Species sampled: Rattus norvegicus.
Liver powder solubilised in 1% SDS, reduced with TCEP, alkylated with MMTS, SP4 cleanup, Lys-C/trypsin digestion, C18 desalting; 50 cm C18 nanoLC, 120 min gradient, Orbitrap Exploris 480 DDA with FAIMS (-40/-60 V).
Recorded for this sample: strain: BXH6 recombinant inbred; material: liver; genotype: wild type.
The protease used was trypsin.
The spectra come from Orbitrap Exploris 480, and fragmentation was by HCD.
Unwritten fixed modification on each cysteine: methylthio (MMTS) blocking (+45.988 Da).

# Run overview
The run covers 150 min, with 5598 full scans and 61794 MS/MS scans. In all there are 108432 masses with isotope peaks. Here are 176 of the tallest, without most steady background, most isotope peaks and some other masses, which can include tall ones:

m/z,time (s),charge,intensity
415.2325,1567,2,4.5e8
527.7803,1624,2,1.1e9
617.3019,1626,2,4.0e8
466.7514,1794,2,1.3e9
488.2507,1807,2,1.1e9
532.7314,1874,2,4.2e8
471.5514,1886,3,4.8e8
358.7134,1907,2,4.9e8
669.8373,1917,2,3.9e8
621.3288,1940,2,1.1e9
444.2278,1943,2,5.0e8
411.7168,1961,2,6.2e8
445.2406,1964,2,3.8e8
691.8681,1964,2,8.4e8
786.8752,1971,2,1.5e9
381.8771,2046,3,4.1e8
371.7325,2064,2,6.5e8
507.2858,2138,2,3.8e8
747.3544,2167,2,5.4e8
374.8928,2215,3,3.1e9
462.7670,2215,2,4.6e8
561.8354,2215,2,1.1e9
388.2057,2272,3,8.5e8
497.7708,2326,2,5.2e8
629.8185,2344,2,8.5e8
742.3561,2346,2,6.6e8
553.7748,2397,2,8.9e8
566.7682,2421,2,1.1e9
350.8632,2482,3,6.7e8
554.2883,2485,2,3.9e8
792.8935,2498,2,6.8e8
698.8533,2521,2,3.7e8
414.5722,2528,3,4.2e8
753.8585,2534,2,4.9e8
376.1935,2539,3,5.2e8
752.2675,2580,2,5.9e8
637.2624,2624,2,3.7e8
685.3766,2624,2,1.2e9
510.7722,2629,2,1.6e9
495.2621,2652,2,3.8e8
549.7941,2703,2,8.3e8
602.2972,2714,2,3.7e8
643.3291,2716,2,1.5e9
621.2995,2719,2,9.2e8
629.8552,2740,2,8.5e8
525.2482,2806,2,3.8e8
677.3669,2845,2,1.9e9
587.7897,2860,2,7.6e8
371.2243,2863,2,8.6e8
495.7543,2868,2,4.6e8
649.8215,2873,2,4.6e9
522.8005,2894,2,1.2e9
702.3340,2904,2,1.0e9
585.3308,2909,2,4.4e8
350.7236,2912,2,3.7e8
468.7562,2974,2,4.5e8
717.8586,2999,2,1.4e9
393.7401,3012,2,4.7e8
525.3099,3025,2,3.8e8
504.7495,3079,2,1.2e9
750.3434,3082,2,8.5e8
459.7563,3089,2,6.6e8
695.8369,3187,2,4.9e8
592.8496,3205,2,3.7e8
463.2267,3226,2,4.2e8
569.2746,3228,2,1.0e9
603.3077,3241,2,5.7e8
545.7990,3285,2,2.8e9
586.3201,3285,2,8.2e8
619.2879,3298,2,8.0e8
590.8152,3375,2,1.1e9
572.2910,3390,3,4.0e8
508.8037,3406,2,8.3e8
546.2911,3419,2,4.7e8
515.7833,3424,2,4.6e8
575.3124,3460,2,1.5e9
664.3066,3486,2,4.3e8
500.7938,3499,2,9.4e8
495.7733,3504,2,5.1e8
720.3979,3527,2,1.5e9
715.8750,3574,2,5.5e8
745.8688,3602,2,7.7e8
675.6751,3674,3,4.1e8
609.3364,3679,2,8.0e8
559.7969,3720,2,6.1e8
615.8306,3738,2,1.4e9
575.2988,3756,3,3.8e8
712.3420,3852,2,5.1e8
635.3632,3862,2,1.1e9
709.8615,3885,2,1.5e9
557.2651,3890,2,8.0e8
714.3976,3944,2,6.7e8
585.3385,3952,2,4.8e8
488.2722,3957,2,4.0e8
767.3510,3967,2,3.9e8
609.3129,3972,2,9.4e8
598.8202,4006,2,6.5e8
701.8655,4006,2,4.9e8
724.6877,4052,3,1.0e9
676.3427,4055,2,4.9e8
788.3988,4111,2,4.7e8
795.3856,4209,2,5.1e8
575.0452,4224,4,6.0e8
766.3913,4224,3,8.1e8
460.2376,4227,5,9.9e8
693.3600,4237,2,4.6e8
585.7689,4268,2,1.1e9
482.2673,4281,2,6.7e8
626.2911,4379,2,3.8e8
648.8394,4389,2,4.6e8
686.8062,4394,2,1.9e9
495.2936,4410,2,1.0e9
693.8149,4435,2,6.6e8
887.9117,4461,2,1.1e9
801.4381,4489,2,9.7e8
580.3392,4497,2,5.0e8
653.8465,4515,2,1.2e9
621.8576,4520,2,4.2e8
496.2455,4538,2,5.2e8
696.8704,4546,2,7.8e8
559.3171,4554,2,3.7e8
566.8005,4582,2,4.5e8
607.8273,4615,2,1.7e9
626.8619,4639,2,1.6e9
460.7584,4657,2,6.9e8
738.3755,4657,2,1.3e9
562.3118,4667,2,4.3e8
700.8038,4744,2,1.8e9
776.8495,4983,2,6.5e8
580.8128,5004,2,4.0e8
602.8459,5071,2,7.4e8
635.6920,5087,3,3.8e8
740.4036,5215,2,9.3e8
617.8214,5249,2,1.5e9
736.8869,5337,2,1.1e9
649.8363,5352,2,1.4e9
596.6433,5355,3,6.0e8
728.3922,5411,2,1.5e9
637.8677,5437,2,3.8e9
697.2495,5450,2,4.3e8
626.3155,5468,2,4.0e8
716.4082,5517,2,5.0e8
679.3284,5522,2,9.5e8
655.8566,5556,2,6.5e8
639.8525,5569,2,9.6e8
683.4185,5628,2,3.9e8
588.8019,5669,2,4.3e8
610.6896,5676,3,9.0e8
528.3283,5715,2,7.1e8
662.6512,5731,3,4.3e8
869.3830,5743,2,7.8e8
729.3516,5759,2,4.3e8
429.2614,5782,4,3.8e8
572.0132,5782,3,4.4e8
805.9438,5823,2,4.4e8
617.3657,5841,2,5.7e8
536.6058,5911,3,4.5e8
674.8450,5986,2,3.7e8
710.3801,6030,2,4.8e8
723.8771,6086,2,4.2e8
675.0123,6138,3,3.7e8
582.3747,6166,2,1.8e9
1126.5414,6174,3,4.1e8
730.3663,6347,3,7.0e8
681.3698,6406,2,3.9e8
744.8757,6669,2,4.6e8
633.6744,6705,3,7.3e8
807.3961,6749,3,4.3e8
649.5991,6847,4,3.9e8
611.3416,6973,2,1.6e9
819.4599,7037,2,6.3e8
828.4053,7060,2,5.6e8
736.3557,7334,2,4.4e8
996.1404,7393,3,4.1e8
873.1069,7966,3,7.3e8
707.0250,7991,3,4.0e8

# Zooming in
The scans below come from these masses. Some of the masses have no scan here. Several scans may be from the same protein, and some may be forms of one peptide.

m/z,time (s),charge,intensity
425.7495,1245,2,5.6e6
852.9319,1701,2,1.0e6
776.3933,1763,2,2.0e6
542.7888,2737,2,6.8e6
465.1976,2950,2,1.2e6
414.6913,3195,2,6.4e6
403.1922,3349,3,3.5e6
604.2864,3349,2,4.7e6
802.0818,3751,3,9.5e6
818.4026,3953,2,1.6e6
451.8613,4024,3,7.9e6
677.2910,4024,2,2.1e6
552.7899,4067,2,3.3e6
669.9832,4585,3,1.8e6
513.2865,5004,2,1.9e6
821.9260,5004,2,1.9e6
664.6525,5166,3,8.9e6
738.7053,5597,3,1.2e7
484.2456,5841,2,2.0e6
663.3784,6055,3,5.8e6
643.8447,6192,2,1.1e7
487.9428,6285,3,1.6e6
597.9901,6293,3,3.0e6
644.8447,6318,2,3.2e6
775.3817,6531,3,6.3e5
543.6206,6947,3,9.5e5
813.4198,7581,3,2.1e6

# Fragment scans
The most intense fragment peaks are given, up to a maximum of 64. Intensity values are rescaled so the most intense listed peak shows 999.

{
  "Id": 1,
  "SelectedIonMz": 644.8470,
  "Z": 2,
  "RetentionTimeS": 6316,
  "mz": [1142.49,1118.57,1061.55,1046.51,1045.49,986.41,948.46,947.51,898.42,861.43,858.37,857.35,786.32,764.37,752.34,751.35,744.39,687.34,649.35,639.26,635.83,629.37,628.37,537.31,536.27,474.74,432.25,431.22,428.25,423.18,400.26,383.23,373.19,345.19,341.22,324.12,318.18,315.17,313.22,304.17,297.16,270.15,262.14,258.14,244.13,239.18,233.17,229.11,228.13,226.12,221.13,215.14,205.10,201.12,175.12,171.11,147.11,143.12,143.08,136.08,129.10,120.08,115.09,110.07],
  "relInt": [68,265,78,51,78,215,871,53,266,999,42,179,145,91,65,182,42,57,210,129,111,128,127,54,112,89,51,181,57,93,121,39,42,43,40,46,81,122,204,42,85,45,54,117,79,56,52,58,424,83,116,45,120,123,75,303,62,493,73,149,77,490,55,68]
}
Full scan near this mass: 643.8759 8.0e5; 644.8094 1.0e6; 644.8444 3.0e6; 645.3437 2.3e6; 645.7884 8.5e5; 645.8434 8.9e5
Peak identities:
* 861.43 = y7
* 948.46 = y8
* 143.12 = a2
* 228.13 = b3
* 171.11 = b2
* 1118.57 = y10
* 649.35 = y5
* 313.22 = a4
* 431.22 = y7++
* 201.12 = int. LS
* 400.26 = a5
* 258.14 = int. GLS
* 536.27 = y4
* 635.83 = parent-H2O++
* 423.18 = y3
* 764.37 = y6
* 474.74 = y8++
* 1061.55 = y9
* 175.12 = y1
* 428.25 = b5
* 324.12 = y2
* 341.22 = b4
Potential peptides:
* GLGLSPDLIVCR (confident, 99%)

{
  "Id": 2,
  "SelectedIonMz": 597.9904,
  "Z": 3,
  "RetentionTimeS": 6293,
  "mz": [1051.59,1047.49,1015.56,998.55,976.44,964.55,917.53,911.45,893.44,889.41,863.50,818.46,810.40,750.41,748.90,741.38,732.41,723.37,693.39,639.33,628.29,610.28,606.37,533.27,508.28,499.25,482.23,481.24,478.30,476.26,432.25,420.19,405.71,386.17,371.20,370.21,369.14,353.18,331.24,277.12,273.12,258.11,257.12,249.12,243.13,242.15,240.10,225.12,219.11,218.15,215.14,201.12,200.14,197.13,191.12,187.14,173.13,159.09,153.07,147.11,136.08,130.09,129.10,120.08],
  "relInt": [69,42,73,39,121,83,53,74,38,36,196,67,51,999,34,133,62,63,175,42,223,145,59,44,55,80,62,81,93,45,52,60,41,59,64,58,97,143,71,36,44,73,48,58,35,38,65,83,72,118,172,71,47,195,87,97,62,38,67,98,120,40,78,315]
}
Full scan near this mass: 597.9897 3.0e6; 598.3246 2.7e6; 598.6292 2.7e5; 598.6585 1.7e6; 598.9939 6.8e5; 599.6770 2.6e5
Peak identities:
* 750.41 = y7
* 120.08 = immonium F
* 628.29 = b5
* 863.50 = y8
* 693.39 = y6
* 215.14 = a2
* 610.28 = b5-H2O
* 353.18 = b3-H2O
* 741.38 = b6
* 218.15 = y2
* 147.11 = y1
* 478.30 = y4
* 964.55 = y9
* 225.12 = b2-H2O
* 481.24 = b4-H2O
* 499.25 = b4
* 129.10 = y1-H2O
* 911.45 = b8-H2O
* 258.11 = int. QE
* 331.24 = y3
* 201.12 = y2-NH3
* 1051.59 = y10
* 240.10 = int. QE-H2O
* 371.20 = b3
* 723.37 = b6-H2O
* 482.23 = b4-NH3
* 732.41 = y7-H2O
* 420.19 = int. GSQF
* 386.17 = int. QQE
* 606.37 = y5
* 370.21 = int. LQQ
* 432.25 = y8++
* 810.40 = b7-H2O
* 257.12 = int. QQ
* 200.14 = y2-H2O
* 273.12 = int. GSQ
* 130.09 = y1-NH3
* 242.15 = int. LQ
* 243.13 = b2
Potential peptides:
* ELQQELSTLGSQFLAK (confident, 99%)

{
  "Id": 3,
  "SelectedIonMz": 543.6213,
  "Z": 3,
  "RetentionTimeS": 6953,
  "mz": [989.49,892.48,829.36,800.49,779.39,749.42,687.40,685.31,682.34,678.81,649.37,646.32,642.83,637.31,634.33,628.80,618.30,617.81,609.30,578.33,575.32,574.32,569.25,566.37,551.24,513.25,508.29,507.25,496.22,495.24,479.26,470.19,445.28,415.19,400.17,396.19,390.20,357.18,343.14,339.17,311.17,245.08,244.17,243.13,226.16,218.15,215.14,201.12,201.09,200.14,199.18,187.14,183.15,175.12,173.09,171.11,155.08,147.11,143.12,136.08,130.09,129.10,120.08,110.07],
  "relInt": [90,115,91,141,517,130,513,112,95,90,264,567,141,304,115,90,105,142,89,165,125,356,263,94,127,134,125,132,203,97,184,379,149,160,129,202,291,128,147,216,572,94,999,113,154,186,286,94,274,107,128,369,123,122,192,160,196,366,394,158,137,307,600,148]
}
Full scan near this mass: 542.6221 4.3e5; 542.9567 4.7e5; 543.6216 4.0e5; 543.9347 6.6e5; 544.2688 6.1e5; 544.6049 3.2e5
Peak identities:
* 779.39 = y14++
* 687.40 = y6
* 147.11 = y1
* 574.32 = y5
* 129.10 = y1-H2O
* 201.09 = b2
* 339.17 = int. LEN-H2O
* 173.09 = a2
* 218.15 = y2
* 415.19 = b4
* 445.28 = y4
* 800.49 = y7
* 130.09 = y1-NH3
* 357.18 = int. LEN
* 200.14 = y2-H2O
* 201.12 = y2-NH3
* 829.36 = b8
Potential peptides:
* AEVDVADELLENLAK (confident, 99%)

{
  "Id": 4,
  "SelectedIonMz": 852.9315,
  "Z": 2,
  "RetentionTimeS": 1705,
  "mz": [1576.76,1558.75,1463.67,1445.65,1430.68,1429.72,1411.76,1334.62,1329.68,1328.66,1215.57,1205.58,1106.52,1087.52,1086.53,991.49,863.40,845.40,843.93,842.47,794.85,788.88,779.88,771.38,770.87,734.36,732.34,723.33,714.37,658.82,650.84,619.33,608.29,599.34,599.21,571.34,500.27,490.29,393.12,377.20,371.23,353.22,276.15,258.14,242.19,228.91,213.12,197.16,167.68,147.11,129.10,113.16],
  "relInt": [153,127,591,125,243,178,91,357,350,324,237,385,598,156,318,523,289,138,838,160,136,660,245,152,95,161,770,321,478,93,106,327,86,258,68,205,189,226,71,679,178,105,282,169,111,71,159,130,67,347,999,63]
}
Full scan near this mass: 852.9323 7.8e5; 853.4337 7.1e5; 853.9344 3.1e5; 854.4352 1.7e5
Peak identities:
* 129.10 = y1-H2O
* 843.93 = parent-H2O++
* 732.34 = y12++
* 377.20 = y3
* 788.88 = y13++
* 1106.52 = y9
* 1463.67 = y12
* 991.49 = y8
* 714.37 = b6
* 1205.58 = y10
* 1334.62 = y11
* 147.11 = y1
* 619.33 = y5
* 1328.66 = b11
* 723.33 = y12-H2O++
* 1086.53 = b9
* 863.40 = y7
* 276.15 = y2
* 599.34 = b5
* 779.88 = b13++
* 1215.57 = b10
* 490.29 = y4
* 571.34 = a5
* 500.27 = b4
* 371.23 = b3
* 1429.72 = b12
* 258.14 = y2-H2O
* 734.36 = y6
* 842.47 = b7
* 1576.76 = y13
* 771.38 = b13-NH3++
* 1558.75 = b13
* 1445.65 = y12-H2O
* 242.19 = b2
* 353.22 = b3-H2O
* 770.87 = b13-H2O++
* 658.82 = y11-H2O++
* 608.29 = b10++
Potential peptides:
* KIEEVDKEDEITEK (confident, 99%)

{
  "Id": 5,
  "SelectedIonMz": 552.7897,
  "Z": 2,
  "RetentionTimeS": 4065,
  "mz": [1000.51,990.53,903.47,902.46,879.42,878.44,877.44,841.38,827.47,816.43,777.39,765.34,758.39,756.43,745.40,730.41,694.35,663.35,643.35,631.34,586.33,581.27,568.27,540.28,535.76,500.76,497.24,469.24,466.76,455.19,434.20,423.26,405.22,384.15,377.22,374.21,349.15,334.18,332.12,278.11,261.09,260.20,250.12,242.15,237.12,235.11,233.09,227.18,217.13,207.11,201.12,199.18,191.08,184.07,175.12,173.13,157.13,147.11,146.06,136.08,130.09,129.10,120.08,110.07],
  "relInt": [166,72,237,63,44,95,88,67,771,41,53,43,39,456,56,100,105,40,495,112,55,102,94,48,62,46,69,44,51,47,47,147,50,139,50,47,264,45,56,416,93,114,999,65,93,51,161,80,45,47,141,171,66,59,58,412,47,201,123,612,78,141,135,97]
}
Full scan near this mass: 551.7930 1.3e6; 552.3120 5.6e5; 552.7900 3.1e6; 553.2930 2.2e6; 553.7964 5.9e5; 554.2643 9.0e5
Peak identities:
* 250.12 = a2
* 827.47 = y7
* 136.08 = immonium Y
* 643.35 = y5
* 756.43 = y6
* 278.11 = b2
* 349.15 = b3
* 147.11 = y1
* 423.26 = y3
* 129.10 = y1-H2O
* 384.15 = int. GYY
* 260.20 = y2
* 261.09 = b2-NH3
* 130.09 = y1-NH3
* 990.53 = y8
* 497.24 = int. IGYY
* 242.15 = int. AIG
* 332.12 = b3-NH3
* 586.33 = y4
* 235.11 = int. YA
* 405.22 = int. YAIG
* 207.11 = int. YA-CO
* 334.18 = int. IGY
Potential peptides:
* NYAIGYYLK (confident, 99%)

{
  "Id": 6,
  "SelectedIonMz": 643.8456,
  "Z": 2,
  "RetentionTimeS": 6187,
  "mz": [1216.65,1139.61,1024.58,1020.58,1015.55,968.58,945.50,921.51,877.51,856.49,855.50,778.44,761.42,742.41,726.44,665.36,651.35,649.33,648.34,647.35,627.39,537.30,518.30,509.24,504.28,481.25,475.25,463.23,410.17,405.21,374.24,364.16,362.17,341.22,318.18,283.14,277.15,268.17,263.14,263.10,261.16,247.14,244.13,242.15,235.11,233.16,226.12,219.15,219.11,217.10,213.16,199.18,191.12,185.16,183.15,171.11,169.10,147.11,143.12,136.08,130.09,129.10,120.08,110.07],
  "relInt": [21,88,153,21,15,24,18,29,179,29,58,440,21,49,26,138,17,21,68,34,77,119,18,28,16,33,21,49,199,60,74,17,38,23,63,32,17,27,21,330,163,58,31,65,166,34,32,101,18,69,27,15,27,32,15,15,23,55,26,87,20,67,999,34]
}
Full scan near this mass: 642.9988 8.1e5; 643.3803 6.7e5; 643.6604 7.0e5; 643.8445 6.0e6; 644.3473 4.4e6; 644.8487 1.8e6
Peak identities:
* 120.08 = immonium F
* 778.44 = y6
* 263.10 = b2
* 410.17 = b3
* 877.51 = y7
* 235.11 = a2
* 261.16 = y2
* 1024.58 = y8
* 665.36 = y5
* 537.30 = y4
* 219.15 = int. FV-CO
* 1139.61 = y9
* 136.08 = immonium Y
* 374.24 = y3
* 648.34 = y5-NH3
* 129.10 = y1-H2O
* 242.15 = int. LQ
* 405.21 = int. LQY
* 247.14 = int. FV
* 147.11 = y1
* 362.17 = int. DFV
* 481.25 = a4
* 185.16 = int. VL-CO
* 244.13 = y2-NH3
* 509.24 = b4
* 213.16 = int. VL
* 341.22 = int. VLQ
* 475.25 = int. DFVL
* 761.42 = y6-NH3
* 130.09 = y1-NH3
* 277.15 = int. YL
* 504.28 = y8-NH3++
Potential peptides:
* FDFVLQYLNK (confident, 99%)
Further peaks fit a co-eluting peptide: GLFIIDPNGVIK (2+), giving b2 171.11, b3 318.18, y6 627.39, y7 742.41, y8 855.50, y9 968.58

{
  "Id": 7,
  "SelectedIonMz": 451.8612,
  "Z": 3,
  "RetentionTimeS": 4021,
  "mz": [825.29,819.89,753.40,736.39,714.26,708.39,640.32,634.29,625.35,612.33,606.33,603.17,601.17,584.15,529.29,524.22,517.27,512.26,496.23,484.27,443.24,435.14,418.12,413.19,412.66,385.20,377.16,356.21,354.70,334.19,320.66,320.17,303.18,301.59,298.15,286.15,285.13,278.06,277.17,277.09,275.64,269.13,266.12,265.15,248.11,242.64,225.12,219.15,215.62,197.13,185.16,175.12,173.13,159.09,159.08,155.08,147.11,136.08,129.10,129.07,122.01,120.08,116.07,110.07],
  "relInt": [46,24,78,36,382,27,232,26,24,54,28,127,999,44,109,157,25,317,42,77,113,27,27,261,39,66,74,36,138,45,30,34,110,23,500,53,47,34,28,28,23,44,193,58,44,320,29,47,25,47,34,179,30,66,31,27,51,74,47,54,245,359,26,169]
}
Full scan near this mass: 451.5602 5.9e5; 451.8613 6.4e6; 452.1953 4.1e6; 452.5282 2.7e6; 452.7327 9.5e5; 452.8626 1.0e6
Peak identities:
* 601.17 = y4
* 714.26 = y5
* 120.08 = immonium F
* 512.26 = b5
* 413.19 = b4
* 640.32 = b6
* 266.12 = b3
* 175.12 = y1
* 110.07 = immonium H
* 303.18 = y2
* 753.40 = b7
* 484.27 = a5
* 385.20 = a4
* 612.33 = a6
* 129.07 = b2
* 286.15 = y2-NH3
* 285.13 = int. HF
* 825.29 = y6-NH3
* 584.15 = y4-NH3
* 248.11 = b3-H2O
* 278.06 = int. CQ
* 320.66 = b6++
* 435.14 = y3-NH3
Potential peptides:
* GAHFVQLCCQR (confident, 99%)

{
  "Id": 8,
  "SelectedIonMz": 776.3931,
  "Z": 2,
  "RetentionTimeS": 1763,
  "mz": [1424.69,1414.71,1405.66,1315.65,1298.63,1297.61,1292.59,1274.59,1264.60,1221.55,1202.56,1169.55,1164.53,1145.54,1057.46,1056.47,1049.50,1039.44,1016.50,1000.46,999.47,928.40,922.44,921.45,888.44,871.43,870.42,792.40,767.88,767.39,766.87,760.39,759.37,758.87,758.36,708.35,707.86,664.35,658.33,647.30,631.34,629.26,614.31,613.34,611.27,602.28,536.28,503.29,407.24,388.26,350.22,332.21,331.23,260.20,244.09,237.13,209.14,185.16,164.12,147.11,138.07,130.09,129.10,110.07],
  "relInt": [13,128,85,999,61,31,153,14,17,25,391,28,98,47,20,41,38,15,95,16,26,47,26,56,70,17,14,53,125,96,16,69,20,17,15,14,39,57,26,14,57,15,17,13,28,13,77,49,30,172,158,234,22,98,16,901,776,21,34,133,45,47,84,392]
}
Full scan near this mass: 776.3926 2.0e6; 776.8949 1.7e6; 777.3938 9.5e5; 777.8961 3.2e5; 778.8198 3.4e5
Peak identities:
* 1315.65 = y12
* 237.13 = b2
* 209.14 = a2
* 110.07 = immonium H
* 1202.56 = y11
* 332.21 = b3-H2O
* 388.26 = y4
* 350.22 = b3
* 1292.59 = b12
* 147.11 = y1
* 1414.71 = y13
* 767.88 = parent-NH3++
* 260.20 = y2
* 1164.53 = b10
* 767.39 = parent-H2O++
* 1016.50 = y9
* 1405.66 = b13
* 129.10 = y1-H2O
* 536.28 = b5
* 888.44 = y8
* 760.39 = y7
* 1298.63 = y12-NH3
* 664.35 = b6
* 631.34 = y6
* 921.45 = b8
* 792.40 = b7
* 503.29 = y5
* 1145.54 = y10
* 130.09 = y1-NH3
* 707.86 = y13++
* 1049.50 = b9
* 407.24 = b4
* 611.27 = b11++
* 999.47 = y9-NH3
* 658.33 = y12++
* 1221.55 = b11
* 331.23 = y3
* 614.31 = y6-NH3
* 244.09 = int. QD
* 870.42 = y8-H2O
* 602.28 = b11-H2O++
Potential peptides:
* HVLGEQQEQDGALK (confident, 99%)

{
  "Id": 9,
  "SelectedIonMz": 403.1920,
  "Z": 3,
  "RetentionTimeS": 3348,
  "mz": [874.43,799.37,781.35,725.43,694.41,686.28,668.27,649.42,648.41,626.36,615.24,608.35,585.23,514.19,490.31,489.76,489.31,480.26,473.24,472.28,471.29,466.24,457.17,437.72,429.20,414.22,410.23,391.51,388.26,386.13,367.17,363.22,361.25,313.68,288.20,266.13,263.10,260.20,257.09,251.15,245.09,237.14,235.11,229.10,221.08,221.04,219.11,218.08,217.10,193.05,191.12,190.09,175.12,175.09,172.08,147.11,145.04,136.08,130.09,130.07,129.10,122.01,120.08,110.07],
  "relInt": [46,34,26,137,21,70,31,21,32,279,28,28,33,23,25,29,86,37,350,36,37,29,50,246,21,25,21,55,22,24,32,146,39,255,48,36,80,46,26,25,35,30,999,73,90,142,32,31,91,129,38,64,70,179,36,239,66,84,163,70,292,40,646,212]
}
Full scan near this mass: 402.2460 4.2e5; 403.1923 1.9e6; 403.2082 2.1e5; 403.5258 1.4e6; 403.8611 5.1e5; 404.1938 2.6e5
Peak identities:
* 235.11 = a2
* 120.08 = immonium F
* 473.24 = y8++
* 129.10 = y1-H2O
* 626.36 = y5
* 313.68 = y5++
* 437.72 = y7++
* 147.11 = y1
* 110.07 = immonium H
* 130.09 = y1-NH3
* 363.22 = y6++
* 221.04 = int. AC
* 725.43 = y6
* 193.05 = int. AC-CO
* 263.10 = b2
* 457.17 = int. ACVH
* 260.20 = y2
* 874.43 = y7
* 361.25 = y3
* 191.12 = int. FA-CO
* 480.26 = int. HQTL
* 471.29 = y4-H2O
* 266.13 = int. HQ
* 245.09 = b2-H2O
* 219.11 = int. FA
* 367.17 = int. HQT
* 237.14 = int. VH
* 466.24 = int. VHQT
* 608.35 = y5-H2O
* 386.13 = int. CVH
* 514.19 = int. CVHQ
Potential peptides:
* DFACVHQTLK (confident, 99%)

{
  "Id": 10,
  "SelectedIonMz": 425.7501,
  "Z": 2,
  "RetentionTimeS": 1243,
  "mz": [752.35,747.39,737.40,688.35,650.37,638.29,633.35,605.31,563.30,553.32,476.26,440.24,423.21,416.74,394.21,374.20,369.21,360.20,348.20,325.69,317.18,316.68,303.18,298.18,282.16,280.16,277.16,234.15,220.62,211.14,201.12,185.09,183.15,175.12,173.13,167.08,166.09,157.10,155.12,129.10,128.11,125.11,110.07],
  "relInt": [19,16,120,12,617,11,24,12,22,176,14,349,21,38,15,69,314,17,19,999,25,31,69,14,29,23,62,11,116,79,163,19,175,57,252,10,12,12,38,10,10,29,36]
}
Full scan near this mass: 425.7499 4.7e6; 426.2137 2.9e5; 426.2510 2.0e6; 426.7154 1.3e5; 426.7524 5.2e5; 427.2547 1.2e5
Peak identities:
* 325.69 = y5++
* 650.37 = y5
* 440.24 = y3
* 369.21 = y6++
* 173.13 = a2
* 553.32 = y4
* 183.15 = int. PL-CO
* 201.12 = b2
* 737.40 = y6
* 211.14 = int. PL
* 303.18 = y2
* 277.16 = y4++
* 175.12 = y1
* 416.74 = parent-H2O++
* 110.07 = immonium H
* 317.18 = y5-NH3++
* 633.35 = y5-NH3
* 280.16 = b3-H2O
* 423.21 = y3-NH3
* 348.20 = int. PLH
* 185.09 = int. SP
* 360.20 = y6-H2O++
* 298.18 = b3
* 476.26 = int. PLHQ
* 157.10 = int. SP-CO
* 167.08 = int. SP-H2O
Potential peptides:
* LSPLHQR (confident, 99%)

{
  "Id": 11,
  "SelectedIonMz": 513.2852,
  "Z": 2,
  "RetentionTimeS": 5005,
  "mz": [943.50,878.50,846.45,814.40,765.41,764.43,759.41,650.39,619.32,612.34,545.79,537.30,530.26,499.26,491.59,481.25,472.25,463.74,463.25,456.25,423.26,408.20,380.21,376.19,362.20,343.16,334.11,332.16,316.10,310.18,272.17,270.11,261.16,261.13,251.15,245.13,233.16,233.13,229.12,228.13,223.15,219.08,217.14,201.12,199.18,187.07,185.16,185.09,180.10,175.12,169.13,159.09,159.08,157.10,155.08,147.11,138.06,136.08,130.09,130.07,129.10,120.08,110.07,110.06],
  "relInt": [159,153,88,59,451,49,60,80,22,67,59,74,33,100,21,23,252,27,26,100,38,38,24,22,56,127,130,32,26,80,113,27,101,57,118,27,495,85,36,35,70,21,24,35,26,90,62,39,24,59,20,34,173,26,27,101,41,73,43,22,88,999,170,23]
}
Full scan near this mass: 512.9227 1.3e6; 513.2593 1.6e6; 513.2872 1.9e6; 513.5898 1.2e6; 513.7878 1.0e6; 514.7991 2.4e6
Peak identities:
* 120.08 = immonium F
* 233.16 = a2
* 765.41 = y6
* 878.50 = y7
* 343.16 = int. DIN
* 261.16 = b2
* 147.11 = y1
* 456.25 = int. LDIN
* 129.10 = y1-H2O
* 650.39 = y5
* 310.18 = y2
* 537.30 = y4
* 136.08 = immonium Y
* 130.09 = y1-NH3
* 423.26 = y3
* 229.12 = int. LD
* 228.13 = int. IN
* 201.12 = int. LD-CO
* 376.19 = b3
Potential peptides:
* FLDINLYK (confident, 99%)
Further peaks fit a co-eluting peptide: DAM(+15.99)LFPSFIHSQK (3+), giving b2 187.07, b3 334.11, y3 362.20, y4 499.26, y5 612.34, y6 759.41, y7 846.45, y8 943.50

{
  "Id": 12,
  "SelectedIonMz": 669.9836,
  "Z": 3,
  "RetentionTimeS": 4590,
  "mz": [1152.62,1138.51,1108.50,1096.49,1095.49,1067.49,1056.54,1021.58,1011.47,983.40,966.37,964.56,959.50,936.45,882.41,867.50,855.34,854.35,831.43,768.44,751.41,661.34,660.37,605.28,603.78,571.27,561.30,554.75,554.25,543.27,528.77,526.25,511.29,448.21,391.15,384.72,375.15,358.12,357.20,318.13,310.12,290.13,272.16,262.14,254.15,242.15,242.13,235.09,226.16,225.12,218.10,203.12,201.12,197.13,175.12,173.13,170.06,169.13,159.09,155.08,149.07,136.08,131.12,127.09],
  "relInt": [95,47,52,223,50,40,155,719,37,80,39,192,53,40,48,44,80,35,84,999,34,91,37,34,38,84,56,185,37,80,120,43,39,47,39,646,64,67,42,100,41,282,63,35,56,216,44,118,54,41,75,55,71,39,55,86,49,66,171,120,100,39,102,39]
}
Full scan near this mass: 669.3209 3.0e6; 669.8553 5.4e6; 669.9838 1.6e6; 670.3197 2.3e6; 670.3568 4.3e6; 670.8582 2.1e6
Peak identities:
* 1056.54 = y11
* 528.77 = y11++
* 235.09 = a2
* 831.43 = y8
* 175.12 = y1
* 959.50 = y10
* 391.15 = b4
Potential peptides:
* CIGAIAM(+15.99)TEPGAGSDLQGVR (fairly confident, 90%)

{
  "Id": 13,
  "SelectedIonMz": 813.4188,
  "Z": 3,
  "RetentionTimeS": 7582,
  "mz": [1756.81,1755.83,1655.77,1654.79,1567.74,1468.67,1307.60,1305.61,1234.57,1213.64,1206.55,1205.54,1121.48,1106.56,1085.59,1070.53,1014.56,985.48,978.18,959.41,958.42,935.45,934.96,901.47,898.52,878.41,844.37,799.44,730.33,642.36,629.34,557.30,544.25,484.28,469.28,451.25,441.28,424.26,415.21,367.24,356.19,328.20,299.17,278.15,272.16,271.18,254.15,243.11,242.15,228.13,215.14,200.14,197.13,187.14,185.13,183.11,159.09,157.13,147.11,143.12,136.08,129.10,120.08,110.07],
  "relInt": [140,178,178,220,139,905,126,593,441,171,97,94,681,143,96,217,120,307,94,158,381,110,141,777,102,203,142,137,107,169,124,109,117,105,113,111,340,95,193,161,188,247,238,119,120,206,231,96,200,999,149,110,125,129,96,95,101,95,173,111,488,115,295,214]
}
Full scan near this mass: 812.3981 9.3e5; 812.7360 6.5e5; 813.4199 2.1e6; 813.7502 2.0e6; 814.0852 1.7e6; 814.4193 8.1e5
Peak identities:
* 228.13 = b3
* 1468.67 = y11
* 1121.48 = y8
* 1305.61 = y10
* 136.08 = immonium Y
* 1234.57 = y9
* 958.42 = y7
* 441.28 = a6
* 985.48 = y16++
* 328.20 = a5
* 299.17 = b4
* 1654.79 = y13
* 1070.53 = y18++
* 110.07 = immonium H
* 271.18 = a4
* 878.41 = y14++
* 242.15 = int. GLA
* 415.21 = y3
* 356.19 = b5
* 1755.83 = y14
* 147.11 = y1
* 215.14 = int. LT
* 844.37 = y6
* 934.96 = y15++
* 1567.74 = y12
* 187.14 = int. LT-CO
* 197.13 = int. LT-H2O
* 278.15 = y2
* 544.25 = y4
* 129.10 = y1-H2O
* 469.28 = b6
* 200.14 = a3
* 730.33 = y5
* 159.09 = immonium W
* 185.13 = int. LA
* 157.13 = int. LA-CO
Potential peptides:
* GGLAGLTLTSVYALYNNWEHMK (fairly confident, 90%)

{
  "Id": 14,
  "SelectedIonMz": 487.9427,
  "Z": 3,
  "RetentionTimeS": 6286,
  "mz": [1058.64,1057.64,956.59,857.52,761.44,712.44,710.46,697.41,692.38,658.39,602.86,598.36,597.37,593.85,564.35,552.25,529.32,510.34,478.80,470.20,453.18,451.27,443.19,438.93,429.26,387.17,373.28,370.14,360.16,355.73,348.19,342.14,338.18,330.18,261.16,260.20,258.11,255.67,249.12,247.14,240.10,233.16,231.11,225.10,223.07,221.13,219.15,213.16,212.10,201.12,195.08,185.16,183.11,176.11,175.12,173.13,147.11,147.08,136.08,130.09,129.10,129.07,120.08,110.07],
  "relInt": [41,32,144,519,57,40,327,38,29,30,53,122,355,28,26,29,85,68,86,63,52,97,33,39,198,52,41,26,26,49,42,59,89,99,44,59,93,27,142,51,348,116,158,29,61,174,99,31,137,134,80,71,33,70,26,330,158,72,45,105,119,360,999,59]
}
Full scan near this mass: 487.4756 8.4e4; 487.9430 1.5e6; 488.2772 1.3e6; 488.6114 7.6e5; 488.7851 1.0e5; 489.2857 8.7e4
Peak identities:
* 120.08 = immonium F
* 857.52 = y7
* 597.37 = y5
* 240.10 = b2-H2O
* 173.13 = int. TV-CO
* 710.46 = y6
* 429.26 = y7++
* 221.13 = int. FT-CO
* 231.11 = int. FT-H2O
* 147.11 = y1
* 956.59 = y8
* 249.12 = int. FT
* 201.12 = int. TV
* 129.10 = y1-H2O
* 233.16 = int. FL-CO
* 130.09 = y1-NH3
* 330.18 = int. FTV-H2O
* 219.15 = int. VF-CO
* 451.27 = int. LSHL
* 258.11 = b2
* 338.18 = int. LSH
* 478.80 = y8++
* 529.32 = y9++
* 510.34 = y4
* 260.20 = y2
* 110.07 = immonium H
* 602.86 = y10++
* 387.17 = b3-H2O
* 247.14 = int. VF
* 355.73 = y6++
* 261.16 = int. FL
* 348.19 = int. FTV
* 1058.64 = y9 isotope
* 373.28 = y3
* 183.11 = int. TV-H2O
* 1057.64 = y9
* 225.10 = int. SH
* 593.85 = y10-H2O++
* 255.67 = y4++
Potential peptides:
* EQFTVFLSHLLK (confident, 99%)

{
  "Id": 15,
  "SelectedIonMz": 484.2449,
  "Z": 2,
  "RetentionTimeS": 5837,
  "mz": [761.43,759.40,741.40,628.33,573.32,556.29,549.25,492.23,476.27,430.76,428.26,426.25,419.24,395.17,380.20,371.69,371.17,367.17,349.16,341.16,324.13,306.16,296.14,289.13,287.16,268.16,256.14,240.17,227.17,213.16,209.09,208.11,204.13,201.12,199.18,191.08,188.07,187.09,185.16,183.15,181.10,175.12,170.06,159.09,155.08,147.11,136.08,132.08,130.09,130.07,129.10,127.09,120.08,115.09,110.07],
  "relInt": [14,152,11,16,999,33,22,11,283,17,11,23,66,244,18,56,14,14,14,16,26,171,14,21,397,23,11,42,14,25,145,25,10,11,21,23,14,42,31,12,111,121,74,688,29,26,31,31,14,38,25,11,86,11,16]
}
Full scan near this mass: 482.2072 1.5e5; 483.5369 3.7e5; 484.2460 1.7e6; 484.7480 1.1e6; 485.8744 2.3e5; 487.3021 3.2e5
Peak identities:
* 573.32 = y5
* 159.09 = immonium W
* 287.16 = y5++
* 476.27 = y4
* 395.17 = b3
* 306.16 = y2
* 759.40 = y6
* 209.09 = b2
* 175.12 = y1
* 181.10 = a2
* 419.24 = y3
* 371.69 = y6-NH3++
* 556.29 = y5-NH3
* 155.08 = int. PG
* 191.08 = b2-H2O
* 268.16 = int. PGI
* 549.25 = b5
* 289.13 = y2-NH3
* 380.20 = y6++
* 341.16 = int. WPG
* 367.17 = a3
* 127.09 = int. PG-CO
* 492.23 = b4
Potential peptides:
* (-17.03)-QPWPGIMR (confident, 99%)

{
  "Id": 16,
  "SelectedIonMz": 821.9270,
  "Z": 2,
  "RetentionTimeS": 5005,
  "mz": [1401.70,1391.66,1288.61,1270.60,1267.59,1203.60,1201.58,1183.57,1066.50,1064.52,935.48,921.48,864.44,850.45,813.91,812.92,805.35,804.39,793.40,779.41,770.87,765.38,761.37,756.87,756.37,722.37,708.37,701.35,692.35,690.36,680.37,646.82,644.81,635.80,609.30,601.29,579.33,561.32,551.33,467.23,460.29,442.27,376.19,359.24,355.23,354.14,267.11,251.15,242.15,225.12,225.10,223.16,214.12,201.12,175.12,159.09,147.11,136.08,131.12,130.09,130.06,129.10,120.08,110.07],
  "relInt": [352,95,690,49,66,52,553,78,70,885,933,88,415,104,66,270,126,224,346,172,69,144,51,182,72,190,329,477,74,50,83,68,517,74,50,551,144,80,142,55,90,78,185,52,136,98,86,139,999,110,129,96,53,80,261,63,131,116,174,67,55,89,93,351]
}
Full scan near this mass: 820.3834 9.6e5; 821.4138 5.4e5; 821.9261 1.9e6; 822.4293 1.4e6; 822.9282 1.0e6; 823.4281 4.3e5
Peak identities:
* 242.15 = b2
* 935.48 = y9
* 1064.52 = y10
* 1288.61 = y12
* 1201.58 = y11
* 601.29 = y11++
* 644.81 = y12++
* 701.35 = y13++
* 864.44 = y8
* 1401.70 = y13
* 110.07 = immonium H
* 793.40 = y7
* 708.37 = b6
* 812.92 = parent-H2O++
* 175.12 = y1
* 722.37 = y6
* 756.87 = y14-NH3++
* 779.41 = b7
* 579.33 = b5
* 765.38 = y14++
* 551.33 = a5
* 355.23 = b3
* 225.10 = int. SH
* 225.12 = b2-NH3
* 850.45 = b8
* 354.14 = int. SHE
* 460.29 = y4
* 921.48 = b9
* 267.11 = int. HE
* 680.37 = a6
* 561.32 = b5-H2O
* 201.12 = int. IS
* 442.27 = b4
* 1183.57 = b11
* 692.35 = y13-H2O++
* 635.80 = y12-H2O++
* 756.37 = y14-H2O++
* 1267.59 = b12-NH3
* 467.23 = int. ISHE
* 214.12 = int. AAA
* 359.24 = y3
* 690.36 = b6-H2O
* 1270.60 = y12-H2O
Potential peptides:
* LQISHEAAACITALR (confident, 99%)

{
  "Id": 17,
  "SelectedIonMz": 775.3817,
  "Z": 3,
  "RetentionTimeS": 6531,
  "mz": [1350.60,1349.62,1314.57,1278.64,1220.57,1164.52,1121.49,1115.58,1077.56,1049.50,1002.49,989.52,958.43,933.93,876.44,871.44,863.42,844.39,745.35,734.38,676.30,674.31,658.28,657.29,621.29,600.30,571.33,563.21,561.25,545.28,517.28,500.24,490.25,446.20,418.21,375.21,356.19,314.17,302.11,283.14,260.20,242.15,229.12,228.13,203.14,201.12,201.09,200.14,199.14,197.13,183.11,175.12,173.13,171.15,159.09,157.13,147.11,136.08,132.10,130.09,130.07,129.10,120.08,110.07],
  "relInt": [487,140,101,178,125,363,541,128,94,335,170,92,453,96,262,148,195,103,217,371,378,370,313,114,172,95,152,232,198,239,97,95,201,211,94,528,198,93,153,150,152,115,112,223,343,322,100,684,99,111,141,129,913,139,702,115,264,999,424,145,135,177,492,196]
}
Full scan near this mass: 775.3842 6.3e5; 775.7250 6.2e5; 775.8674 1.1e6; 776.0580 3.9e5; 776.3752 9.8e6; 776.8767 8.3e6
Peak identities:
* 136.08 = immonium Y
* 200.14 = a2
* 375.21 = y3
* 734.38 = y6
* 147.11 = y1
* 228.13 = b2
* 356.19 = b3
* 110.07 = immonium H
* 1278.64 = y10
* 129.10 = y1-H2O
* 1002.49 = y8
* 571.33 = y5
* 871.44 = y7
* 130.09 = y1-NH3
* 1115.58 = y9
Potential peptides:
* NLQLDYADLYIMHYPVPMK (fairly confident, 90%)
Further peaks fit a co-eluting peptide: TGDTGMLPANYVEAI (2+), giving y1 132.10, y2 203.14, b6 563.21, b7 676.30, b9 844.39, y8 876.44, b10 958.43, b11 1121.49

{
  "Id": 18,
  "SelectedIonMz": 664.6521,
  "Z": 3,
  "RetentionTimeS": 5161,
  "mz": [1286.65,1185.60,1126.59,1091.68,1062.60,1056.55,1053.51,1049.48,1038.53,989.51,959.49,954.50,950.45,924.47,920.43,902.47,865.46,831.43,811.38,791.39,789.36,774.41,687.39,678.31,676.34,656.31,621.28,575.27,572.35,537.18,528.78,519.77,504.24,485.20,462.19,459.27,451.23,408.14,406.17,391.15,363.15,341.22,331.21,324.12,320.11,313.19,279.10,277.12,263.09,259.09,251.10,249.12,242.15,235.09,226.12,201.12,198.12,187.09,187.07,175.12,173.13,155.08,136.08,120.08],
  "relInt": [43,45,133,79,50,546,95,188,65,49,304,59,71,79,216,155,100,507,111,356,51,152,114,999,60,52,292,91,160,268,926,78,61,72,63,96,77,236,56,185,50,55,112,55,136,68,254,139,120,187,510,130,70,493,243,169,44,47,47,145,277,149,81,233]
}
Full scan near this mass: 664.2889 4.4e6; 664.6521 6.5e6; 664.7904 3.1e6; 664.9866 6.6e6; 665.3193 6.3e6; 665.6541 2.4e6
Relative to scan 12, the neutral mass is about 15.99 Da lighter. Shared peaks include that scan's b4, y1, y8, y10, y11 and y11++.
Peak identities:
* 528.78 = y11++
* 1056.55 = y11
* 831.43 = y8
* 235.09 = a2
* 959.49 = y10
* 226.12 = int. PGA
* 391.15 = b4
* 572.35 = y5
* 902.47 = y9
* 774.41 = y7
* 155.08 = int. PG
* 175.12 = y1
* 320.11 = b3
* 263.09 = b2
* 687.39 = y6
* 331.21 = y3
* 459.27 = y4
* 575.27 = b6
* 519.77 = y11-H2O++
* 485.20 = int. PGAGSD
* 242.15 = int. LQ
* 313.19 = int. GAIA
* 1038.53 = y11-H2O
* 504.24 = b5
* 363.15 = a4
* 1286.65 = y13
Potential peptides:
* CIGAIAMTEPGAGSDLQGVR (confident, 99%)
Further peaks fit a co-eluting peptide: DYEEIGPSICR (2+), giving b2 279.10, y2 324.12, b3 408.14, b4 537.18, y5 621.28, y6 678.31, y7 791.39, y8 920.43, y9 1049.48

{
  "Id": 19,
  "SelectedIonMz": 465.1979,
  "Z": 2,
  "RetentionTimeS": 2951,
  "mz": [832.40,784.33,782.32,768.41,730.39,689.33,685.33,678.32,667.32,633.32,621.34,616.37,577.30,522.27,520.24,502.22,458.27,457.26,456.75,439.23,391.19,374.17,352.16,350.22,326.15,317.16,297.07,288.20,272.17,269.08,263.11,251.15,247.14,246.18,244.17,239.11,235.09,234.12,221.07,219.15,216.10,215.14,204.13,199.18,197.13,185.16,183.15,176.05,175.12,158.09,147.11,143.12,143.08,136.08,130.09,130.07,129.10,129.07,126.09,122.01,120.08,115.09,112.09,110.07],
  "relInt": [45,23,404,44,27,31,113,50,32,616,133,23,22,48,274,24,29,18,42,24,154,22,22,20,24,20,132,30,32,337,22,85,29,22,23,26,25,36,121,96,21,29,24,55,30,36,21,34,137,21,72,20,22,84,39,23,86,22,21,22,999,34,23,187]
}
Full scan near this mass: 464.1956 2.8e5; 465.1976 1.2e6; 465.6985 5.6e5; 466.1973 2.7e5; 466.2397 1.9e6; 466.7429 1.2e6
Peak identities:
* 120.08 = immonium F
* 633.32 = y5
* 782.32 = y6
* 269.08 = a2
* 520.24 = y4
* 391.19 = y3
* 175.12 = y1
* 297.07 = b2
* 502.22 = y4-H2O
* 112.09 = immonium R-NH3
* 374.17 = y3-NH3
* 158.09 = y1-NH3
* 317.16 = y5++
Potential peptides:
* FCLESER (confident, 99%)

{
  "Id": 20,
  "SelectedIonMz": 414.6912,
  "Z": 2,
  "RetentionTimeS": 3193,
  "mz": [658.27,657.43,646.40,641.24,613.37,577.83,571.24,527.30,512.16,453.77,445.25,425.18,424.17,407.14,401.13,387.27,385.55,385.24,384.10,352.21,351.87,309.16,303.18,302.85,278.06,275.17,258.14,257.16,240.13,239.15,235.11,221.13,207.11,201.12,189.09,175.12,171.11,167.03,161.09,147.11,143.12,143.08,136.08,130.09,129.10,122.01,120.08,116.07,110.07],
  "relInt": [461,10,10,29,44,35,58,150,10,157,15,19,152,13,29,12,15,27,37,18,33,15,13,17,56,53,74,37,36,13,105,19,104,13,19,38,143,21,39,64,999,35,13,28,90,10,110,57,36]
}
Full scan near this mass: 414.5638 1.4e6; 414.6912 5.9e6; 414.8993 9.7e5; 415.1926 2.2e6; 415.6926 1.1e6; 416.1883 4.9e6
Peak identities:
* 143.12 = a2
* 658.27 = y5
* 424.17 = y3
* 171.11 = b2
* 120.08 = immonium F
* 235.11 = int. SF
* 207.11 = int. SF-CO
* 129.10 = y1-H2O
* 258.14 = b3
* 147.11 = y1
* 571.24 = y4
* 278.06 = int. CQ
* 275.17 = y2
* 257.16 = y2-H2O
* 384.10 = int. SFC
* 240.13 = b3-H2O
* 641.24 = y5-NH3
* 130.09 = y1-NH3
* 201.12 = int. IS
* 407.14 = y3-NH3
* 512.16 = int. SFCQ
Potential peptides:
* GISFCQK (confident, 99%)

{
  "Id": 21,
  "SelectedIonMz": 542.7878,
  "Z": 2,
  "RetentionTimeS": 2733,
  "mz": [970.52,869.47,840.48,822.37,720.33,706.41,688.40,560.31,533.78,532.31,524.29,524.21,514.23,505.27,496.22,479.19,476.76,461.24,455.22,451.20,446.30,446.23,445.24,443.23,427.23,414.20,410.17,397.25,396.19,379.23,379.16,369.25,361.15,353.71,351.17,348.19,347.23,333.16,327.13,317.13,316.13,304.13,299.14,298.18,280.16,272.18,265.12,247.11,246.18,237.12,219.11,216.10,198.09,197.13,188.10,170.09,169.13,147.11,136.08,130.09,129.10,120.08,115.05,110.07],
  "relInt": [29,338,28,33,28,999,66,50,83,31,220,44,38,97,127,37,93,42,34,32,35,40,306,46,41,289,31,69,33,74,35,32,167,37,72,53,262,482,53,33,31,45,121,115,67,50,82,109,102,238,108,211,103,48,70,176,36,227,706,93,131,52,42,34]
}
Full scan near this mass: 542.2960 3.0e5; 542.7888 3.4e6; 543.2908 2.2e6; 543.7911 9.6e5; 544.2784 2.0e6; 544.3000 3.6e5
Peak identities:
* 706.41 = y6
* 136.08 = immonium Y
* 869.47 = y7
* 347.23 = y3
* 237.12 = int. TY-CO
* 147.11 = y1
* 216.10 = b3
* 361.15 = b4-H2O
* 129.10 = y1-H2O
* 299.14 = int. YY-CO
* 298.18 = int. PVT
* 247.11 = int. TY-H2O
* 198.09 = b3-H2O
* 246.18 = y2
* 505.27 = y9-H2O++
* 476.76 = y8-H2O++
* 130.09 = y1-NH3
* 533.78 = parent-H2O++
* 265.12 = int. TY
* 351.17 = a4
* 188.10 = a3
* 397.25 = int. PVTV
* 280.16 = int. PVT-H2O
* 688.40 = y6-H2O
* 327.13 = int. YY
* 272.18 = y5++
* 197.13 = int. PV
* 524.21 = b5-H2O
* 115.05 = b2
* 461.24 = int. YPVT
* 353.71 = y6++
* 169.13 = int. PV-CO
* 379.16 = b4
* 446.30 = y4
* 970.52 = y8
* 720.33 = b7-H2O
Potential peptides:
* GGTYYPVTVK (confident, 99%)

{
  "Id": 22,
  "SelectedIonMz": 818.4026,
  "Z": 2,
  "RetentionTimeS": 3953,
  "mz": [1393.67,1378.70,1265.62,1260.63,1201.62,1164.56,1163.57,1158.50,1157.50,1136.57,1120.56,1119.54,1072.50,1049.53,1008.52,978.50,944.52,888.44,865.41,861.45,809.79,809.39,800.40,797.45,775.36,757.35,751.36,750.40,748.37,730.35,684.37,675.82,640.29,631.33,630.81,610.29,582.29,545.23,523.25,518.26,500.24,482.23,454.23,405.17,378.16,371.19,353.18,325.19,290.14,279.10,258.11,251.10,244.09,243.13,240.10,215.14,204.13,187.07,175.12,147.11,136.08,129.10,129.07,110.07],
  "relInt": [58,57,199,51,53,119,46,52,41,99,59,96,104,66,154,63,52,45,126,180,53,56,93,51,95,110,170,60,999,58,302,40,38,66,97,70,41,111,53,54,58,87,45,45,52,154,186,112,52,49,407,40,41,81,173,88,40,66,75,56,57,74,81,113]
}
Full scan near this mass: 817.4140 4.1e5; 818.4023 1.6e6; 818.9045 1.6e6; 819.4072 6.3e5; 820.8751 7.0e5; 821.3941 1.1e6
Peak identities:
* 748.37 = y7
* 258.11 = b2
* 684.37 = y7-CH4SO
* 1265.62 = y11
* 353.18 = b3-H2O
* 861.45 = y8
* 240.10 = b2-H2O
* 1008.52 = y9
* 371.19 = b3
* 757.35 = b6-H2O
* 1136.57 = y10
* 1119.54 = y10-NH3
* 775.36 = b6
* 215.14 = int. IE-CO
* 482.23 = b4-H2O
* 243.13 = int. IE
* 129.07 = int. AG
* 129.10 = y1-H2O
* 610.29 = b5-H2O
* 500.24 = b4
* 730.35 = y7-H2O
* 1378.70 = y12
* 147.11 = y1
* 518.26 = int. IEQF
* 523.25 = y5
* 1201.62 = y11-CH4SO
* 944.52 = y9-CH4SO
* 797.45 = y8-CH4SO
* 405.17 = int. EQF
* 888.44 = b7
* 204.13 = y2
Potential peptides:
* EQIEQFIPQM(+15.99)TAGK (fairly confident, 90%)

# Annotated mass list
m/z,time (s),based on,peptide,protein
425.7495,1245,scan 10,LSPLHQR,Psmb9
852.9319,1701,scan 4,KIEEVDKEDEITEK,Nop58
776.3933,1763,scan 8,HVLGEQQEQDGALK,Ahsp
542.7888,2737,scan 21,GGTYYPVTVK,Mccc2
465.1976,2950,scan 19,FCLESER,Paip1
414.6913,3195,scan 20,GISFCQK,Gls2
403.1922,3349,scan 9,DFACVHQTLK,Serping1
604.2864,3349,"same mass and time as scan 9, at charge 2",DFACVHQTLK,Serping1
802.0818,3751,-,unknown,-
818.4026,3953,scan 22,EQIEQFIPQM(+15.99)TAGK,Acadl
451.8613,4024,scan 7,GAHFVQLCCQR,Mccc2
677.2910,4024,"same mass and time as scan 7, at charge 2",GAHFVQLCCQR,Mccc2
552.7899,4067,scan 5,NYAIGYYLK,Gls2
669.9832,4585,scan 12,CIGAIAM(+15.99)TEPGAGSDLQGVR,Acadl
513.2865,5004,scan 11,FLDINLYK,Ctps2
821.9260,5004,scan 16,LQISHEAAACITALR,Dhx9
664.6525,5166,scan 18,CIGAIAMTEPGAGSDLQGVR,Acadl
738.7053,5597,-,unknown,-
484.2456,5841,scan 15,(-17.03)-QPWPGIMR,Acss2
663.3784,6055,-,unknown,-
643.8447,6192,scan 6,FDFVLQYLNK,Gls2
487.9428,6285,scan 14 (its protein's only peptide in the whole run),EQFTVFLSHLLK,Meak7 (rests on one peptide)
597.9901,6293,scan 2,ELQQELSTLGSQFLAK,Ahsp
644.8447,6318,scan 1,GLGLSPDLIVCR,Ctps2
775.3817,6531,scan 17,NLQLDYADLYIMHYPVPMK,a variant or close relative of Akr1c12
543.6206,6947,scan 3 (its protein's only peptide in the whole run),AEVDVADELLENLAK,Get4 (rests on one peptide)
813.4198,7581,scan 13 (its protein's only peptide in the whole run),GGLAGLTLTSVYALYNNWEHMK,Timm23-ps8 (rests on one peptide)

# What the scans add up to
- Scans 1 and 11: 2 peptides of CTP synthase 2 (Ctps2, Q5U2N0). These scans cover residues 77-84 and 206-217 of its 586 residues.
- Scans 2 and 8: 2 peptides of Alpha hemoglobin stabilizing protein (Ahsp, F7F635). These scans cover residues 211-240 of its 258 residues.
- Scans 5, 6 and 20: 3 peptides of Glutaminase liver isoform, mitochondrial (Gls2, P28492). These scans cover residues 288-297, 321-329 and 447-453 of its 602 residues.
- Scans 7 and 21: 2 peptides of Methylcrotonoyl-CoA carboxylase beta chain, mitochondrial (Mccc2, Q5XIT9). These scans cover residues 142-151 and 384-394 of its 563 residues.
- Scans 12, 18 and 22: 2 peptides of Long-chain specific acyl-CoA dehydrogenase, mitochondrial (Acadl, P15650). These scans cover residues 152-185 of its 430 residues.